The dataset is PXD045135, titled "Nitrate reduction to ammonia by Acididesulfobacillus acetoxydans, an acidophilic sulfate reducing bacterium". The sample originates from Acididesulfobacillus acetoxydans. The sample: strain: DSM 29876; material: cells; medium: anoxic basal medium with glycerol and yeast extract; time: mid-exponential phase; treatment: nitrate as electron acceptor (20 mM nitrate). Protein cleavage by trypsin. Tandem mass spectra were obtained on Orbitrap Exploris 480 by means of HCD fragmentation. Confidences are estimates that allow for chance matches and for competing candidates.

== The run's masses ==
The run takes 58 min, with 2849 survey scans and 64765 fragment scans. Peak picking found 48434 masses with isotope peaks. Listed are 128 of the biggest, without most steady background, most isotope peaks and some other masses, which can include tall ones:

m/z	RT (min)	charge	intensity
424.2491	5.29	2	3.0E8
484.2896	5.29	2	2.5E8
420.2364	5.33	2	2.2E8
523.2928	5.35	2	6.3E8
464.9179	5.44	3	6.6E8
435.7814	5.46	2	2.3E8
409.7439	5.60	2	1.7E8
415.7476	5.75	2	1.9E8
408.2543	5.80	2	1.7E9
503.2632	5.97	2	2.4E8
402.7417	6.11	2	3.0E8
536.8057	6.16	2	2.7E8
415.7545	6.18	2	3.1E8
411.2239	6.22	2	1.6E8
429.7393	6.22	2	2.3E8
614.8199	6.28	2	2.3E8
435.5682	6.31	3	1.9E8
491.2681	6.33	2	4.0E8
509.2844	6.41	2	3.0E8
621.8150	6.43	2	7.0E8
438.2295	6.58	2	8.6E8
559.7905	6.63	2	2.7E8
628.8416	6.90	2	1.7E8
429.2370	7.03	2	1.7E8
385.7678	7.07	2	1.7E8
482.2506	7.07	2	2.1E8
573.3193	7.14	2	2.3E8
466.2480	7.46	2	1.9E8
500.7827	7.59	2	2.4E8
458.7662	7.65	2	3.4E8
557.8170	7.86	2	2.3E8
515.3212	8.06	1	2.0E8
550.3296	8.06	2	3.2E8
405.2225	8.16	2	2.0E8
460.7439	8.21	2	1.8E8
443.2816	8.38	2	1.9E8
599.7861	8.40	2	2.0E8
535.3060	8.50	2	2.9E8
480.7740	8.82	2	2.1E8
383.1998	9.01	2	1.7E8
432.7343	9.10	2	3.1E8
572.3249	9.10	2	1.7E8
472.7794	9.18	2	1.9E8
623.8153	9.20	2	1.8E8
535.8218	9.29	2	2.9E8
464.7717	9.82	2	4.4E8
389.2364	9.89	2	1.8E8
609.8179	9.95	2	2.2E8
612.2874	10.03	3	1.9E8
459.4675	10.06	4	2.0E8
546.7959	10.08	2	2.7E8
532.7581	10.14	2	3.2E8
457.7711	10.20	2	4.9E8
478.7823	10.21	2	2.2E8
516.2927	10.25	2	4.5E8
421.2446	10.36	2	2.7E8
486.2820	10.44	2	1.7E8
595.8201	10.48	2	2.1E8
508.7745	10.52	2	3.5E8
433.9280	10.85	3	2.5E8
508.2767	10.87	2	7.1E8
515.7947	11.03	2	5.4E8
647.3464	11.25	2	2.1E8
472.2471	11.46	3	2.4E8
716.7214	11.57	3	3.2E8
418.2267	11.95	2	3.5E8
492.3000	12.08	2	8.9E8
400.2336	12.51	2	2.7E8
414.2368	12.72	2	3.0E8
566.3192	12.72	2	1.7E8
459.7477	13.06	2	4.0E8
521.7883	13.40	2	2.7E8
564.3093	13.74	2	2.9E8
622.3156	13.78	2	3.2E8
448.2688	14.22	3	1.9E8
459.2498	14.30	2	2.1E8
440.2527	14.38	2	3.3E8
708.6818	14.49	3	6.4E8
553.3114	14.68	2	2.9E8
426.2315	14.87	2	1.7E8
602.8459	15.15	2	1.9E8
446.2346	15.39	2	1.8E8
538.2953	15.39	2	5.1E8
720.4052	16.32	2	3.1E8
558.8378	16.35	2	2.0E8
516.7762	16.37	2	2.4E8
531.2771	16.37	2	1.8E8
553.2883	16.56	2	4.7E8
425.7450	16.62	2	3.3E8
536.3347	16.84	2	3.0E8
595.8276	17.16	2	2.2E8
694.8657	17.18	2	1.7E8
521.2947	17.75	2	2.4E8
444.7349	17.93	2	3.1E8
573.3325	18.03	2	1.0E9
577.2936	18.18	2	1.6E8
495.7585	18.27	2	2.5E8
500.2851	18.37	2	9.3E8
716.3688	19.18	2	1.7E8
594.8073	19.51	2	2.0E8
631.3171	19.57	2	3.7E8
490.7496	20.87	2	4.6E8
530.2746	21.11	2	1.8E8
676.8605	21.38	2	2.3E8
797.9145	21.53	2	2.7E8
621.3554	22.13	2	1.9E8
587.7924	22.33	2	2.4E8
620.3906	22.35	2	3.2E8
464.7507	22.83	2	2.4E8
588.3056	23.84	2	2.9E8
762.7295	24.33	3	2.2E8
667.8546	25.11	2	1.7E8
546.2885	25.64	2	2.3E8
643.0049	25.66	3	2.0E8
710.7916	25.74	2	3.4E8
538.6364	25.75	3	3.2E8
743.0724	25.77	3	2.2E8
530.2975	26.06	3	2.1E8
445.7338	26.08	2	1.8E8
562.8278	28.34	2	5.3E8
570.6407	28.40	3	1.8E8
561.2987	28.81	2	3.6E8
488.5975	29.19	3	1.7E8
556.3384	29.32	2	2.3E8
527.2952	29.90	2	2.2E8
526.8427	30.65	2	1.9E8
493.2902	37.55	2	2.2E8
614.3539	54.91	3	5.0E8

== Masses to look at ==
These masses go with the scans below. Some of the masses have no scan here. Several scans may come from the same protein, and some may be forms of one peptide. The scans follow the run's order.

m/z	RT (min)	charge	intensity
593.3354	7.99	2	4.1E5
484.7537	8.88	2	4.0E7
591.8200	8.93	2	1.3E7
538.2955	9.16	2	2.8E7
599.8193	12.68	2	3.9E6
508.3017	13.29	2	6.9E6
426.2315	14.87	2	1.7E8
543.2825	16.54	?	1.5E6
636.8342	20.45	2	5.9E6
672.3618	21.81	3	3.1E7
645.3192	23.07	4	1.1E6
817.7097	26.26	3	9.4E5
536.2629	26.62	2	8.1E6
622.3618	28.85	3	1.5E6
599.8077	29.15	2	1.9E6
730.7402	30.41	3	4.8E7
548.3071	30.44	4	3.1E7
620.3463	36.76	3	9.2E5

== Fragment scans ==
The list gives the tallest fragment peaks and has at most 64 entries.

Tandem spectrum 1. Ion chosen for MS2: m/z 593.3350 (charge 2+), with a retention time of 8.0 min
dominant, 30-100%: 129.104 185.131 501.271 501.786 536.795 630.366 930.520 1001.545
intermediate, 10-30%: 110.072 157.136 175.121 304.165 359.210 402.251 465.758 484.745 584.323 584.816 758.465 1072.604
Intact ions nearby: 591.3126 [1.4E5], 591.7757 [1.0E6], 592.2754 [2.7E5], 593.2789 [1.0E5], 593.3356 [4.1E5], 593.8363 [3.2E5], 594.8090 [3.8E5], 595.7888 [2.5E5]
Peaks accounted for:
m/z 175.12: y1 +R
m/z 402.25: y3 +IN
m/z 630.37: y5 +EV
m/z 758.47: y6 +K
m/z 930.52: y8 +GD
m/z 465.76: y8^2+
m/z 1001.55: y9 +A
m/z 501.27: y9^2+
m/z 1072.60: y10 +A
m/z 536.80: y10^2+
m/z 185.13: b2 +IA
m/z 157.14: a2
m/z 584.32: precursor-H2O^2+
m/z 584.82: precursor-NH3^2+
Possible peptides:
  IAAGDKEVINR [99%]
Source protein: Nucleotidyltransferase family protein (DEACI_1274, A0A8S0WWZ5)

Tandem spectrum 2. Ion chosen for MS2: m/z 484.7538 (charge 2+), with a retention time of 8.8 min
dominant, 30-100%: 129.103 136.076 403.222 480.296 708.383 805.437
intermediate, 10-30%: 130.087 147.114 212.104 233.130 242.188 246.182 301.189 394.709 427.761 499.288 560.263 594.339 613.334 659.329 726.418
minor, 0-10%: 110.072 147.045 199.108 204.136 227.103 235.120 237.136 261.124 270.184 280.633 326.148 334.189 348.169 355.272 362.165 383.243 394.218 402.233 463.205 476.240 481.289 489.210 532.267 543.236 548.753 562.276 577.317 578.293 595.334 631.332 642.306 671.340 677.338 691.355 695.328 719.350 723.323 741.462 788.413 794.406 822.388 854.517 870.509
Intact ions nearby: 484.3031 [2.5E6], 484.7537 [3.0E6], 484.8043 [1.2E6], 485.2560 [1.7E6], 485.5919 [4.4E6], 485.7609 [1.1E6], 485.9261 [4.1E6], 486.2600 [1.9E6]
Peaks accounted for:
m/z 147.11: y1 +K
m/z 246.18: y2 +V
m/z 383.24: y3 +H
m/z 480.30: y4 +P
m/z 594.34: y5 +N
m/z 708.38: y6 +N
m/z 805.44: y7 +P
m/z 403.22: y7^2+
m/z 261.12: b2 +YP
m/z 489.21: b4 +NN
m/z 723.32: b6 +PH
m/z 362.17: b6^2+
m/z 822.39: b7 +V
m/z 129.10: y1-H2O
m/z 130.09: y1-NH3
m/z 577.32: y5-NH3
m/z 691.36: y6-NH3
m/z 788.41: y7-NH3
m/z 394.71: y7-NH3^2+
m/z 233.13: a2
m/z 695.33: a6
m/z 476.24: precursor-NH3^2+
m/z 212.10: internal PN
m/z 235.12: internal PH
m/z 237.14: internal HV
m/z 326.15: internal PNN
m/z 334.19: internal PHV
m/z 463.21: internal NNPH
m/z 560.26: internal PNNPH
m/z 659.33: internal PNNPHV
m/z 110.07: immonium H
m/z 136.08: immonium Y
Possible peptides:
  YPNNPHVK [99%]
Source protein: Sulfite reductase (NADPH) (DEACI_4027, A0A8S0WRB9)

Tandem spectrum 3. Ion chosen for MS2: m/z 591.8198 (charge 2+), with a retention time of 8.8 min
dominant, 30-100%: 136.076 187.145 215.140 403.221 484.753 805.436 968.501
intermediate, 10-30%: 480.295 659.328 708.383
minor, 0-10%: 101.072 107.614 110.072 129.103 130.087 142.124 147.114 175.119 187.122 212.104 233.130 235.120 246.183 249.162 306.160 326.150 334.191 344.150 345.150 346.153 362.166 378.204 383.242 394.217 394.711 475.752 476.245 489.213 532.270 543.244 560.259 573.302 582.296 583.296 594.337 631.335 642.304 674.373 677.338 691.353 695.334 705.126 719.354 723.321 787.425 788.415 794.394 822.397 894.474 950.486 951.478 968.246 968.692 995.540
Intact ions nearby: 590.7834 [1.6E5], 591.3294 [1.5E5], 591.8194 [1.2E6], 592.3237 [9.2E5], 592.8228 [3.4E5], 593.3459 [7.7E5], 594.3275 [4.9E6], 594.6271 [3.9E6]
Compared with scan 2, the neutral mass is about 214.13 Da heavier. Recurring here: that scan's y1, y2, y3, y4, y5, y6, y7 and y7^2+.
Peaks accounted for:
m/z 147.11: y1 +K
m/z 246.18: y2 +V
m/z 383.24: y3 +H
m/z 480.30: y4 +P
m/z 594.34: y5 +N
m/z 708.38: y6 +N
m/z 805.44: y7 +P
m/z 403.22: y7^2+
m/z 968.50: y8 +Y
m/z 484.75: y8^2+
m/z 215.14: b2 +TI
m/z 378.20: b3 +Y
m/z 129.10: y1-H2O
m/z 130.09: y1-NH3
m/z 691.35: y6-NH3
m/z 788.42: y7-NH3
m/z 394.71: y7-NH3^2+
m/z 951.48: y8-NH3
m/z 476.25: y8-NH3^2+
m/z 187.15: a2
m/z 212.10: internal PN
m/z 235.12: internal PH
m/z 326.15: internal PNN
m/z 334.19: internal PHV
m/z 489.21: internal YPNN
m/z 560.26: internal PNNPH
m/z 659.33: internal PNNPHV
m/z 110.07: immonium H
m/z 136.08: immonium Y
Possible peptides:
  TIYPNNPHVK [99%]
Source protein: Sulfite reductase (NADPH) (DEACI_4027, A0A8S0WRB9)

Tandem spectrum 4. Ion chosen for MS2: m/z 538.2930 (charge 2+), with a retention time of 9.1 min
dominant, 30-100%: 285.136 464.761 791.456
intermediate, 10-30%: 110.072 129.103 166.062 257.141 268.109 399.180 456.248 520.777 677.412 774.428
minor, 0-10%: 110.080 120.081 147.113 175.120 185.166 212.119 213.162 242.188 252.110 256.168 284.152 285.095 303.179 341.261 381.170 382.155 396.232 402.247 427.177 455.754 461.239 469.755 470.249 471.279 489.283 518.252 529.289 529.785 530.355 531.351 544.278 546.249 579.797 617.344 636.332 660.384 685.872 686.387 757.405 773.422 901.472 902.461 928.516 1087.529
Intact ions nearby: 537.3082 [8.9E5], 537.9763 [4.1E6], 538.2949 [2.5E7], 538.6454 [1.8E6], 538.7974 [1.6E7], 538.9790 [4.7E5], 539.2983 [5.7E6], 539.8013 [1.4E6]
Peaks accounted for:
m/z 175.12: y1 +R
m/z 303.18: y2 +Q
m/z 402.25: y3 +V
m/z 677.41: y5 +FK
m/z 791.46: y6 +N
m/z 396.23: y6^2+
m/z 928.52: y7 +H
m/z 464.76: y7^2+
m/z 285.14: b2 +FH
m/z 399.18: b3 +N
m/z 546.25: b4 +F
m/z 901.47: b7 +KVQ
m/z 660.38: y5-NH3
m/z 774.43: y6-NH3
m/z 456.25: y7-NH3^2+
m/z 381.17: b3-H2O
m/z 382.16: b3-NH3
m/z 257.14: a2
m/z 518.25: a4
m/z 529.29: precursor-H2O^2+
m/z 529.79: precursor-NH3^2+
m/z 252.11: internal HN
m/z 489.28: internal NFKV
m/z 110.07: immonium H
m/z 120.08: immonium F
Possible peptides:
  FHNFKVQR [90%]
Source protein: Sulfite reductase (NADPH) (DEACI_4027, A0A8S0WRB9)

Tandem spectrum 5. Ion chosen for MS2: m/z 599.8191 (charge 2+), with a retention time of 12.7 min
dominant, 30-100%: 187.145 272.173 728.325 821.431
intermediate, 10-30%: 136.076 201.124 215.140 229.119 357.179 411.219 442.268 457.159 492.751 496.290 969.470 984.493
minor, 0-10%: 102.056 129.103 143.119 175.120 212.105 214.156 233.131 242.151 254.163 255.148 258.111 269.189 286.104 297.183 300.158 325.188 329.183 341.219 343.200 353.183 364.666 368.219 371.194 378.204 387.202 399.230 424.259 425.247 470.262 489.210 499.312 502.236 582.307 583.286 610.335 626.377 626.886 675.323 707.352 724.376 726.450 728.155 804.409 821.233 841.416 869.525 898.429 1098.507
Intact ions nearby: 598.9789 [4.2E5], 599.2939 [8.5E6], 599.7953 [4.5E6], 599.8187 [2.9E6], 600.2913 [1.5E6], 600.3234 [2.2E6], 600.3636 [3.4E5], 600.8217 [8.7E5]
Against scan 3, the neutral mass is about 16.00 Da heavier. Shared peaks include scan 3's b2 and b3. Moved by the same mass, divided by the ion's charge: that scan's y4 to 496.29, y5 to 610.34, y6 to 724.38, y7 to 821.43, y7^2+ to 411.22.
Peaks accounted for:
m/z 496.29: y4
m/z 610.34: y5 +N
m/z 724.38: y6 +N
m/z 821.43: y7 +P
m/z 411.22: y7^2+
m/z 984.49: y8 +Y
m/z 492.75: y8^2+
m/z 215.14: b2 +TI
m/z 378.20: b3 +Y
m/z 129.10: y1-H2O
m/z 707.35: y6-NH3
m/z 804.41: y7-NH3
m/z 187.15: a2
m/z 489.21: internal YPNN
m/z 675.32: internal PNNPH[Oxidation]V
m/z 136.08: immonium Y
Possible peptides:
  TIYPNNPH[Oxidation]VK [65%]
  TIYPNNP[Oxidation]HVK [5%]
  something unlisted [30%]
The fragments leave the site open.
Source protein: Sulfite reductase (NADPH) (DEACI_4027, A0A8S0WRB9), if the peptide is right

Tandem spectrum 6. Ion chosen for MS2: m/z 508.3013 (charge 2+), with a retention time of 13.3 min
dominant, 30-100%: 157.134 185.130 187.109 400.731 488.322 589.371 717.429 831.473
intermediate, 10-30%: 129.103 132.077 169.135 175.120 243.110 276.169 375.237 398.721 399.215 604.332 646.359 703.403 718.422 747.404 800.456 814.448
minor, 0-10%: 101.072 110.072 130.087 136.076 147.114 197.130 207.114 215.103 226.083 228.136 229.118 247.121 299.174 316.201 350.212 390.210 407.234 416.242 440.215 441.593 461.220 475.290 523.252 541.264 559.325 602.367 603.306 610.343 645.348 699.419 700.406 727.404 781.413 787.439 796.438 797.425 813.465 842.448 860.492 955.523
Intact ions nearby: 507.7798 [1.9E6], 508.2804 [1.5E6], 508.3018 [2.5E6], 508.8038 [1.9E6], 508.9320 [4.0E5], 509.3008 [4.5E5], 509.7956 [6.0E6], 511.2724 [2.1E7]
Peaks accounted for:
m/z 175.12: y1 +R
m/z 276.17: y2 +T
m/z 375.24: y3 +V
m/z 488.32: y4 +L
m/z 589.37: y5 +T
m/z 717.43: y6 +Q
m/z 831.47: y7 +N
m/z 416.24: y7^2+
m/z 185.13: b2 +AL
m/z 299.17: b3 +N
m/z 699.42: y6-H2O
m/z 700.41: y6-NH3
m/z 350.21: y6-H2O^2+
m/z 813.47: y7-H2O
m/z 814.45: y7-NH3
m/z 407.23: y7-H2O^2+
m/z 157.13: a2
m/z 228.14: internal LN
m/z 243.11: internal NQ
m/z 101.07: immonium Q
Possible peptides:
  ALNQTLVTR [99%]
Source protein: Methyl-accepting chemotaxis (MCP) signaling domain protein (DEACI_0302, A0A8S0X739)

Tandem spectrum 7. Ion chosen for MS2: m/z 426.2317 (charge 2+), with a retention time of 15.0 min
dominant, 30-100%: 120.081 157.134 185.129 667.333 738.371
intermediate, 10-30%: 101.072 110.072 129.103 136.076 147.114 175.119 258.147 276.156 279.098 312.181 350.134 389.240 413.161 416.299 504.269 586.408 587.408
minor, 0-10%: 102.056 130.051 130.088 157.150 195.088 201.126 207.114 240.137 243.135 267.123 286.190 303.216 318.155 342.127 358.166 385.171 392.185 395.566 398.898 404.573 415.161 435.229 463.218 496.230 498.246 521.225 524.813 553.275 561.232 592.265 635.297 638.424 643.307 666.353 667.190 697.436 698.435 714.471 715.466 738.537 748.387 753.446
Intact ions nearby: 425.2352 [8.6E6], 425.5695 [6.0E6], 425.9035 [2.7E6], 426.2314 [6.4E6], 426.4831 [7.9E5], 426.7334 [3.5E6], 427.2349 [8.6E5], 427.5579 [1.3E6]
Peaks accounted for:
m/z 147.11: y1 +K
m/z 276.16: y2 +E
m/z 389.24: y3 +I
m/z 504.27: y4 +D
m/z 667.33: y5 +Y
m/z 738.37: y6 +A
m/z 185.13: b2 +LA
m/z 463.22: b4 +YD
m/z 129.10: y1-H2O
m/z 130.09: y1-NH3
m/z 258.15: y2-H2O
m/z 157.13: a2
m/z 435.23: a4
m/z 243.14: internal IE
m/z 279.10: internal YD
m/z 350.13: internal AYD
m/z 392.19: internal YDI
m/z 521.23: internal YDIE
m/z 102.06: immonium E
m/z 136.08: immonium Y
Possible peptides:
  LAYDIEK [99%]
Source protein: Sulfite reductase (NADPH) (DEACI_4027, A0A8S0WRB9)
Likely co-fragmented peptide: HGM[Oxidation]AFQGLLKR [z=3] - y1 175.12, b2 195.09, y2 303.22, b3 342.13, b4 413.16, y3 416.30, y5 586.41, y6 714.47

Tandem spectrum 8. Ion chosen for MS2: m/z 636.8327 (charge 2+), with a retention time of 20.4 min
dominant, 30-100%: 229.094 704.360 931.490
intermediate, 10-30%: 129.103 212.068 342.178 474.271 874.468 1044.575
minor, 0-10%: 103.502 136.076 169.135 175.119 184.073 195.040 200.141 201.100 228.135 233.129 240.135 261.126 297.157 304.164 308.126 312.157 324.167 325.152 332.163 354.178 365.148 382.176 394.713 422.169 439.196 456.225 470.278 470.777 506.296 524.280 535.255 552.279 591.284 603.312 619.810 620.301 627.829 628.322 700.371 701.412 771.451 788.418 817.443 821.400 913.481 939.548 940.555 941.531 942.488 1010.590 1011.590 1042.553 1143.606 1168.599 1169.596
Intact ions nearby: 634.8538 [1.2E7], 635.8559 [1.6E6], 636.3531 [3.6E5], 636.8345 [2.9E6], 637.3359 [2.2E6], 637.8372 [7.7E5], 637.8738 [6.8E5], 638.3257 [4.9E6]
Peaks accounted for:
m/z 175.12: y1 +R
m/z 304.16: y2 +E
m/z 474.27: y4 +GI
m/z 603.31: y5 +E
m/z 704.36: y6 +T
m/z 817.44: y7 +I
m/z 874.47: y8 +G
m/z 931.49: y9 +G
m/z 1044.58: y10 +L
m/z 229.09: b2 +NN
m/z 342.18: b3 +L
m/z 456.23: b5 +GG
m/z 913.48: y9-H2O
m/z 212.07: b2-NH3
m/z 324.17: b3-H2O
m/z 325.15: b3-NH3
m/z 382.18: b4-NH3
m/z 439.20: b5-NH3
m/z 552.28: b6-NH3
m/z 201.10: a2
m/z 627.83: precursor-H2O^2+
m/z 628.32: precursor-NH3^2+
m/z 200.14: internal NL-CO
m/z 228.14: internal NL
Possible peptides:
  NNLGGITEGIER [99%]
Source protein: Methyl-accepting chemotaxis (MCP) signaling domain protein (DEACI_0302, A0A8S0X739)

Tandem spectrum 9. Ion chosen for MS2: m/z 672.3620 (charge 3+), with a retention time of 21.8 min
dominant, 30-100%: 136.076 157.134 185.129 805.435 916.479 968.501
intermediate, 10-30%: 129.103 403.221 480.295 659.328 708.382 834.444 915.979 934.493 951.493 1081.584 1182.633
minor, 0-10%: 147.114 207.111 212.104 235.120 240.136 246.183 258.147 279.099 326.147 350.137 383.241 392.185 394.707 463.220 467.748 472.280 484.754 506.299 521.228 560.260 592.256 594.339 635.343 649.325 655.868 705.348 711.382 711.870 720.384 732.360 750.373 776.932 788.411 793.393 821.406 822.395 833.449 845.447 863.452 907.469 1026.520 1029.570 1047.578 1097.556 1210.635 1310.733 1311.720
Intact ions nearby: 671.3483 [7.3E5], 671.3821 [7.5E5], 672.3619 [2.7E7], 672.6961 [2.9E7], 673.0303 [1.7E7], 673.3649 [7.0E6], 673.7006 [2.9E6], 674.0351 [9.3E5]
Against scan 3, this peptide measures about 832.44 Da heavier. The peaks in common include scan 3's y3, y4, y5, y6, y7, y7^2+, y8 and y8^2+. Shifted by that mass: that scan's b2 to 1047.58 (b9 here), b3 to 1210.64 (b10 here).
Peaks accounted for:
m/z 147.11: y1 +K
m/z 246.18: y2 +V
m/z 383.24: y3 +H
m/z 480.30: y4 +P
m/z 594.34: y5 +N
m/z 708.38: y6 +N
m/z 805.44: y7 +P
m/z 403.22: y7^2+
m/z 968.50: y8 +Y
m/z 484.75: y8^2+
m/z 1081.58: y9 +I
m/z 1182.63: y10 +T
m/z 1310.73: y11 +K
m/z 655.87: y11^2+
m/z 720.38: y12^2+ +E
m/z 776.93: y13^2+ +I
m/z 834.44: y14^2+ +D
m/z 915.98: y15^2+ +Y
m/z 951.49: y16^2+ +A
m/z 185.13: b2 +LA
m/z 463.22: b4 +YD
m/z 705.35: b6 +IE
m/z 833.45: b7 +K
m/z 934.49: b8 +T
m/z 467.75: b8^2+
m/z 1047.58: b9 +I
m/z 1210.64: b10 +Y
m/z 129.10: y1-H2O
m/z 788.41: y7-NH3
m/z 394.71: y7-NH3^2+
m/z 711.87: y12-NH3^2+
m/z 907.47: y15-NH3^2+
m/z 916.48: b8-H2O
m/z 1029.57: b9-H2O
m/z 157.13: a2
m/z 212.10: internal PN
m/z 235.12: internal PH
m/z 240.14: internal EK-H2O
m/z 258.15: internal EK
m/z 279.10: internal YD
m/z 326.15: internal PNN
m/z 350.14: internal AYD
m/z 392.19: internal YDI
m/z 472.28: internal IEKT
m/z 506.30: internal KTIY
m/z 521.23: internal YDIE
m/z 560.26: internal PNNPH
m/z 659.33: internal PNNPHV
m/z 136.08: immonium Y
Possible peptides:
  LAYDIEKTIYPNNPHVK [99%]
Source protein: Sulfite reductase (NADPH) (DEACI_4027, A0A8S0WRB9)

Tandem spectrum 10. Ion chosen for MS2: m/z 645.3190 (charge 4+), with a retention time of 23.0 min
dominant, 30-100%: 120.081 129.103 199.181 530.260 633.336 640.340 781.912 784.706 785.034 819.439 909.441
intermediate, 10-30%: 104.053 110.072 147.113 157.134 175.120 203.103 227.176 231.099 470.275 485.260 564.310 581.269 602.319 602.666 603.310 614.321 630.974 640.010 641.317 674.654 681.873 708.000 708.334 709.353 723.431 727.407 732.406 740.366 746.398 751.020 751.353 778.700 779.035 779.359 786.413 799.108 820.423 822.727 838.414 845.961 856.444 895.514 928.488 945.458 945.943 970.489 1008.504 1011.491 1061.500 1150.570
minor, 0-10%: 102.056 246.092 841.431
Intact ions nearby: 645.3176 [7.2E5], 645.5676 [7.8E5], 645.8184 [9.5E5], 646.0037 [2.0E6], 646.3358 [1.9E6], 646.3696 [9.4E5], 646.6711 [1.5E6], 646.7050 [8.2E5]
Peaks accounted for:
m/z 175.12: y1 +R
m/z 603.31: y5
m/z 740.37: y6 +H
m/z 841.43: y7 +T
m/z 485.26: y8^2+ +K
m/z 945.46: y16^2+
m/z 1061.50: y18^2+ +TM
m/z 708.00: y18^3+
m/z 751.02: y19^3+ +E
m/z 784.71: y20^3+ +T
m/z 227.18: b2 +LL
m/z 199.18: a2
m/z 102.06: immonium E
m/z 104.05: immonium M
m/z 110.07: immonium H
m/z 120.08: immonium F
m/z 708.33: y18^3+ iso1
m/z 751.35: y19^3+ iso1
m/z 785.03: y20^3+ iso1
Possible peptides:
  LLTETMGFMRENADKTHEAVER [90%]
Source protein: Methyl-accepting chemotaxis (MCP) signaling domain protein (DEACI_0302, A0A8S0X739)
Likely co-fragmented peptide: KAVEEGLENFSVYSVHK [z=3] - y1 147.11, y4 470.28, b6 614.32, y5 633.34, b7 727.41, y6 732.41, y7 819.44, b8 856.44, b9 970.49

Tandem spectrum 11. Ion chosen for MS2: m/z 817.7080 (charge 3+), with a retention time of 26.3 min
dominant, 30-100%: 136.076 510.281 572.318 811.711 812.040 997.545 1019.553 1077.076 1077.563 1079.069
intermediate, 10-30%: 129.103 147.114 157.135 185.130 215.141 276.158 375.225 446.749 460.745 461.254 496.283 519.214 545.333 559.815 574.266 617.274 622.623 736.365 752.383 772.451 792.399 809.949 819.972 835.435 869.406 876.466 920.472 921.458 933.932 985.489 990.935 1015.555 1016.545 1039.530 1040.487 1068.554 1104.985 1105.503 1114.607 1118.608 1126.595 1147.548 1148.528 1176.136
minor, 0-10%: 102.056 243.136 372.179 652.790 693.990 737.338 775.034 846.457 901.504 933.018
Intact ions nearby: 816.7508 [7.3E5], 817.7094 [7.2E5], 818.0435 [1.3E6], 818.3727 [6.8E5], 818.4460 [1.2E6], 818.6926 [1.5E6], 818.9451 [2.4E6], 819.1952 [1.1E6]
Peaks accounted for:
m/z 572.32: y6
m/z 792.40: y8 +GY
m/z 921.46: y9 +E
m/z 1147.55: y11 +PE
m/z 574.27: y11^2+
m/z 869.41: y17^2+
m/z 990.94: y19^2+ +DQ
m/z 1040.49: y20^2+ +V
m/z 693.99: y20^3+
m/z 1104.99: y21^2+ +E
m/z 243.14: b2 +EL
m/z 372.18: b3 +E
m/z 102.06: a1
m/z 215.14: a2
m/z 811.71: precursor-H2O^3+
m/z 812.04: precursor-NH3^3+
m/z 136.08: immonium Y
Possible peptides:
  ELEVDQGVEVPAPEEGYPAAGTR with a calcium ion in place of two protons (+37.947 Da) (unlocalised) [40%]
  something unlisted [60%]
Source protein: Sulfite reductase (NADPH) (DEACI_4027, A0A8S0WRB9), if the peptide is right

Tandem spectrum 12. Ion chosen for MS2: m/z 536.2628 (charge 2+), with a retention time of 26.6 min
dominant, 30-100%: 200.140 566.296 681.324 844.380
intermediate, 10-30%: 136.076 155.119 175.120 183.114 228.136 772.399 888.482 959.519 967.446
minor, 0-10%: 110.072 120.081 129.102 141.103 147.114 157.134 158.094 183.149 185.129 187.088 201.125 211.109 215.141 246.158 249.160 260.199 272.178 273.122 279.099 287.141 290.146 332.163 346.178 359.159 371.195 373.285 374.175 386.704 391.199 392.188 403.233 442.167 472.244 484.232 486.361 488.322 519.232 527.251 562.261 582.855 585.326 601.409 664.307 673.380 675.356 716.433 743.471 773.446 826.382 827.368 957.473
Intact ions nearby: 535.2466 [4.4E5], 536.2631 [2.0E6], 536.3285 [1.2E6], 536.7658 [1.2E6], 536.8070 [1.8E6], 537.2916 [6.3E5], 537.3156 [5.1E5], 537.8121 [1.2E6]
Peaks accounted for:
m/z 175.12: y1 +R
m/z 290.15: y2 +D
m/z 403.23: y3 +I
m/z 566.30: y4 +Y
m/z 681.32: y5 +D
m/z 844.38: y6 +Y
m/z 957.47: y7 +L
m/z 228.14: b2 +NL
m/z 391.20: b3 +Y
m/z 158.09: y1-NH3
m/z 273.12: y2-NH3
m/z 332.16: y5-H2O^2+
m/z 826.38: y6-H2O
m/z 827.37: y6-NH3
m/z 211.11: b2-NH3
m/z 374.18: b3-NH3
m/z 200.14: a2
m/z 527.25: precursor-H2O^2+
m/z 279.10: internal YD
m/z 136.08: immonium Y
Possible peptides:
  NLYDYIDR [99%]
Source protein: Sulfite reductase (NADPH) (DEACI_4027, A0A8S0WRB9)

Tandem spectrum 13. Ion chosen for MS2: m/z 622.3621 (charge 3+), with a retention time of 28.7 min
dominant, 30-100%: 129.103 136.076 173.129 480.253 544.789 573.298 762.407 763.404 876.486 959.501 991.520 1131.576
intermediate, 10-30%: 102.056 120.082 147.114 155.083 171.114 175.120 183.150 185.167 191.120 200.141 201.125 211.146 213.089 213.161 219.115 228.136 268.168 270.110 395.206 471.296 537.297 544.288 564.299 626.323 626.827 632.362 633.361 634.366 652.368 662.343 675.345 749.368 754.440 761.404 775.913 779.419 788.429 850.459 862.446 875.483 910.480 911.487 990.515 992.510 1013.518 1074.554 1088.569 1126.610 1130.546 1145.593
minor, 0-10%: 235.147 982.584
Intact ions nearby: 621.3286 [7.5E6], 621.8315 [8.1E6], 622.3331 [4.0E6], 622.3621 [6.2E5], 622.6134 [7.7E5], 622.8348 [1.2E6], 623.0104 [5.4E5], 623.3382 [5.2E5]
Peaks accounted for: no ion series assigned
Possible peptides: not identified

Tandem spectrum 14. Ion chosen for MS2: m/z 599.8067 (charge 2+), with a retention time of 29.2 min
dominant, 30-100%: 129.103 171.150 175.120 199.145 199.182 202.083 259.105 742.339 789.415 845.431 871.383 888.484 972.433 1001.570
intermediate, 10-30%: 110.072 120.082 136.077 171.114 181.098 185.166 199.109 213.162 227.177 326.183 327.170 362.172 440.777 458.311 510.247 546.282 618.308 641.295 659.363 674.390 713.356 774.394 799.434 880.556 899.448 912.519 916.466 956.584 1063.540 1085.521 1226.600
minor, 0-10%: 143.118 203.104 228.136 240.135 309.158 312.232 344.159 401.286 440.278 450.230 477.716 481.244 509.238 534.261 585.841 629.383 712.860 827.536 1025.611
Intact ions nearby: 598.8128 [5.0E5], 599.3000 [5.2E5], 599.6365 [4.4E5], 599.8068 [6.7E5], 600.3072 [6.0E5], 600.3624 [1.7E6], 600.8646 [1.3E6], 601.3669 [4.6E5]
Peaks accounted for:
m/z 175.12: y1 +R
m/z 510.25: y4 +GFM
m/z 641.30: y5 +M
m/z 742.34: y6 +T
m/z 871.38: y7 +E
m/z 972.43: y8 +T
m/z 1085.52: y9 +L
m/z 227.18: b2 +LL
m/z 477.72: y8-H2O^2+
m/z 534.26: y9-H2O^2+
m/z 199.18: a2
m/z 120.08: immonium F
Possible peptides:
  LLTETMGFMR [99%]
Source protein: Methyl-accepting chemotaxis (MCP) signaling domain protein (DEACI_0302, A0A8S0X739)
Likely co-fragmented peptide: SNGIPTYFAADIAYHR [z=3] - b2 202.08, b3 259.11, y4 546.28, y5 659.36, y6 774.39, y7 845.43, y8 916.47, y9 1063.54, y10 1226.60

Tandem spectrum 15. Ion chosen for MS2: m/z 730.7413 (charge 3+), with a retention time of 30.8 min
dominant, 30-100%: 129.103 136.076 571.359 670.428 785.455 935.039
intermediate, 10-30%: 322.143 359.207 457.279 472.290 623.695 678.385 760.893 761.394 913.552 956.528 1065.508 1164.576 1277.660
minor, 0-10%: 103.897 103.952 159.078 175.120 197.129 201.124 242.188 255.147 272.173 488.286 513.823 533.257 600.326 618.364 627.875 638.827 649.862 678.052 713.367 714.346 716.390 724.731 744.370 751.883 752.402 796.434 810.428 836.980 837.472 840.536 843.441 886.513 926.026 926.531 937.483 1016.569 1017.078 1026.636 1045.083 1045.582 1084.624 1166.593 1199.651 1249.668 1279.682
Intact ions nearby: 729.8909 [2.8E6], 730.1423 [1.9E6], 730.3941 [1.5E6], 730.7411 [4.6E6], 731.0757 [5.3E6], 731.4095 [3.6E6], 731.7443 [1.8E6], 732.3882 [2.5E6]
Peaks accounted for:
m/z 175.12: y1 +R
m/z 272.17: y2 +P
m/z 359.21: y3 +S
m/z 472.29: y4 +L
m/z 571.36: y5 +V
m/z 670.43: y6 +V
m/z 785.46: y7 +D
m/z 913.55: y8 +K
m/z 457.28: y8^2+
m/z 1026.64: y9 +L
m/z 513.82: y9^2+
m/z 627.88: y11^2+ +EV
m/z 836.98: y14^2+ +FRD
m/z 886.51: y15^2+ +V
m/z 935.04: y16^2+ +P
m/z 623.70: y16^3+
m/z 1016.57: y17^2+ +Y
m/z 678.05: y17^3+
m/z 1045.08: y18^2+ +G
m/z 159.08: b2 +TG
m/z 322.14: b3 +Y
m/z 1065.51: b9
m/z 533.26: b9^2+
m/z 1164.58: b10 +V
m/z 1277.66: b11 +L
m/z 760.89: b13^2+ +KD
m/z 810.43: b14^2+ +V
m/z 255.15: y2-NH3
m/z 926.03: y16-H2O^2+
m/z 926.53: y16-NH3^2+
m/z 751.88: b13-H2O^2+
m/z 1249.67: a11
m/z 724.73: precursor-H2O^3+
m/z 197.13: internal PV
m/z 201.12: internal LS
m/z 242.19: internal LK
m/z 744.37: internal PVFRDE
m/z 136.08: immonium Y
m/z 678.39: y17^3+ iso1
m/z 761.39: b13^2+ iso1
m/z 1017.08: y17^2+ iso1
m/z 1045.58: y18^2+ iso1
Possible peptides:
  TGYPVFRDEVLKDVVLSPR [99%]
Source protein: Sulfite reductase (NADPH) (DEACI_4027, A0A8S0WRB9)

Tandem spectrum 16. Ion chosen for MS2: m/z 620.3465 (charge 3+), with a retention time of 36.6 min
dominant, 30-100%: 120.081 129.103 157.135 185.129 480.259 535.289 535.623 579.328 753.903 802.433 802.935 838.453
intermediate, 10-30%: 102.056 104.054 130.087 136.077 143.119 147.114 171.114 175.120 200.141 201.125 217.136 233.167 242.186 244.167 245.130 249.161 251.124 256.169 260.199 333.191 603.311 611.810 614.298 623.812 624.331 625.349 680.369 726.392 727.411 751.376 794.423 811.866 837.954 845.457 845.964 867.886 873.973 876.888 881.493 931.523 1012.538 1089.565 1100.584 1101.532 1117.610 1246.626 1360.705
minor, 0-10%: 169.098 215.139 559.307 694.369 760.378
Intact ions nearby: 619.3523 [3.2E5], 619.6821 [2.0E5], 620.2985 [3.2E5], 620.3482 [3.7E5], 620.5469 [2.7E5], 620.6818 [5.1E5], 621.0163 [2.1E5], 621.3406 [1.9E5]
Peaks accounted for:
m/z 147.11: y1 +K
m/z 260.20: y2 +L
m/z 931.52: y8
m/z 1117.61: y9 +W
m/z 559.31: y9^2+
m/z 680.37: y11^2+ +LE
m/z 753.90: y12^2+ +F
m/z 802.43: y13^2+ +P
m/z 535.29: y13^3+
m/z 837.95: y14^2+ +A
m/z 185.13: b2 +LA
m/z 256.17: b3 +A
m/z 129.10: y1-H2O
m/z 130.09: y1-NH3
m/z 242.19: y2-H2O
m/z 1100.58: y9-NH3
m/z 157.14: a2
m/z 102.06: immonium E
m/z 120.08: immonium F
m/z 535.62: y13^3+ iso1
m/z 802.94: y13^2+ iso1
m/z 838.45: y14^2+ iso1
Possible peptides:
  LAAPFLEWADRETVLK [99%]
Source protein: Sulfite reductase (NADPH) (DEACI_4027, A0A8S0WRB9)

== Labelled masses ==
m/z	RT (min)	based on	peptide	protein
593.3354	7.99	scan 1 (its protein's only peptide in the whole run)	IAAGDKEVINR	Nucleotidyltransferase family protein (A0A8S0WWZ5) (rests on one peptide)
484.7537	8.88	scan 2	YPNNPHVK	Sulfite reductase (NADPH) (A0A8S0WRB9)
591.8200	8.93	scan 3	TIYPNNPHVK	Sulfite reductase (NADPH) (A0A8S0WRB9)
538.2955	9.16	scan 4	FHNFKVQR	Sulfite reductase (NADPH) (A0A8S0WRB9)
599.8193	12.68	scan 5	TIYPNNPH[Oxidation]VK (uncertain)	Sulfite reductase (NADPH) (A0A8S0WRB9), if the peptide is right
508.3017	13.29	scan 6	ALNQTLVTR	Methyl-accepting chemotaxis (MCP) signaling domain protein (A0A8S0X739)
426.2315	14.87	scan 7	LAYDIEK	Sulfite reductase (NADPH) (A0A8S0WRB9)
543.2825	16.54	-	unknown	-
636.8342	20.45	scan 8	NNLGGITEGIER	Methyl-accepting chemotaxis (MCP) signaling domain protein (A0A8S0X739)
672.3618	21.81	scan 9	LAYDIEKTIYPNNPHVK	Sulfite reductase (NADPH) (A0A8S0WRB9)
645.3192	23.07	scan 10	LLTETMGFMRENADKTHEAVER	Methyl-accepting chemotaxis (MCP) signaling domain protein (A0A8S0X739)
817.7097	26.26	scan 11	ELEVDQGVEVPAPEEGYPAAGTR + a calcium ion in place of two protons (+37.947 Da) (site open) (only a guess)	Sulfite reductase (NADPH) (A0A8S0WRB9), if the peptide is right
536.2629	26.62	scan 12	NLYDYIDR	Sulfite reductase (NADPH) (A0A8S0WRB9)
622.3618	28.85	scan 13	unknown	-
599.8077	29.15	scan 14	LLTETMGFMR	Methyl-accepting chemotaxis (MCP) signaling domain protein (A0A8S0X739)
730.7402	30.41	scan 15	TGYPVFRDEVLKDVVLSPR	Sulfite reductase (NADPH) (A0A8S0WRB9)
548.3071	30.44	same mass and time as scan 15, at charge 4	TGYPVFRDEVLKDVVLSPR	Sulfite reductase (NADPH) (A0A8S0WRB9)
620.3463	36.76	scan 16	LAAPFLEWADRETVLK	Sulfite reductase (NADPH) (A0A8S0WRB9)

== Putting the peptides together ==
- Scans 2, 3, 4, 7, 9, 12, 15 and 16: 8 peptides of Sulfite reductase (NADPH) (DEACI_4027, A0A8S0WRB9). These scans cover residues 127-143, 196-203, 245-260, 264-271 and 289-307 of its 335 residues. Scans 5 and 11 may belong here too.
- Scans 6, 8, 10 and 14: 4 peptides of Methyl-accepting chemotaxis (MCP) signaling domain protein (DEACI_0302, A0A8S0X739). These scans cover residues 201-222, 288-299 and 413-421 of its 566 residues.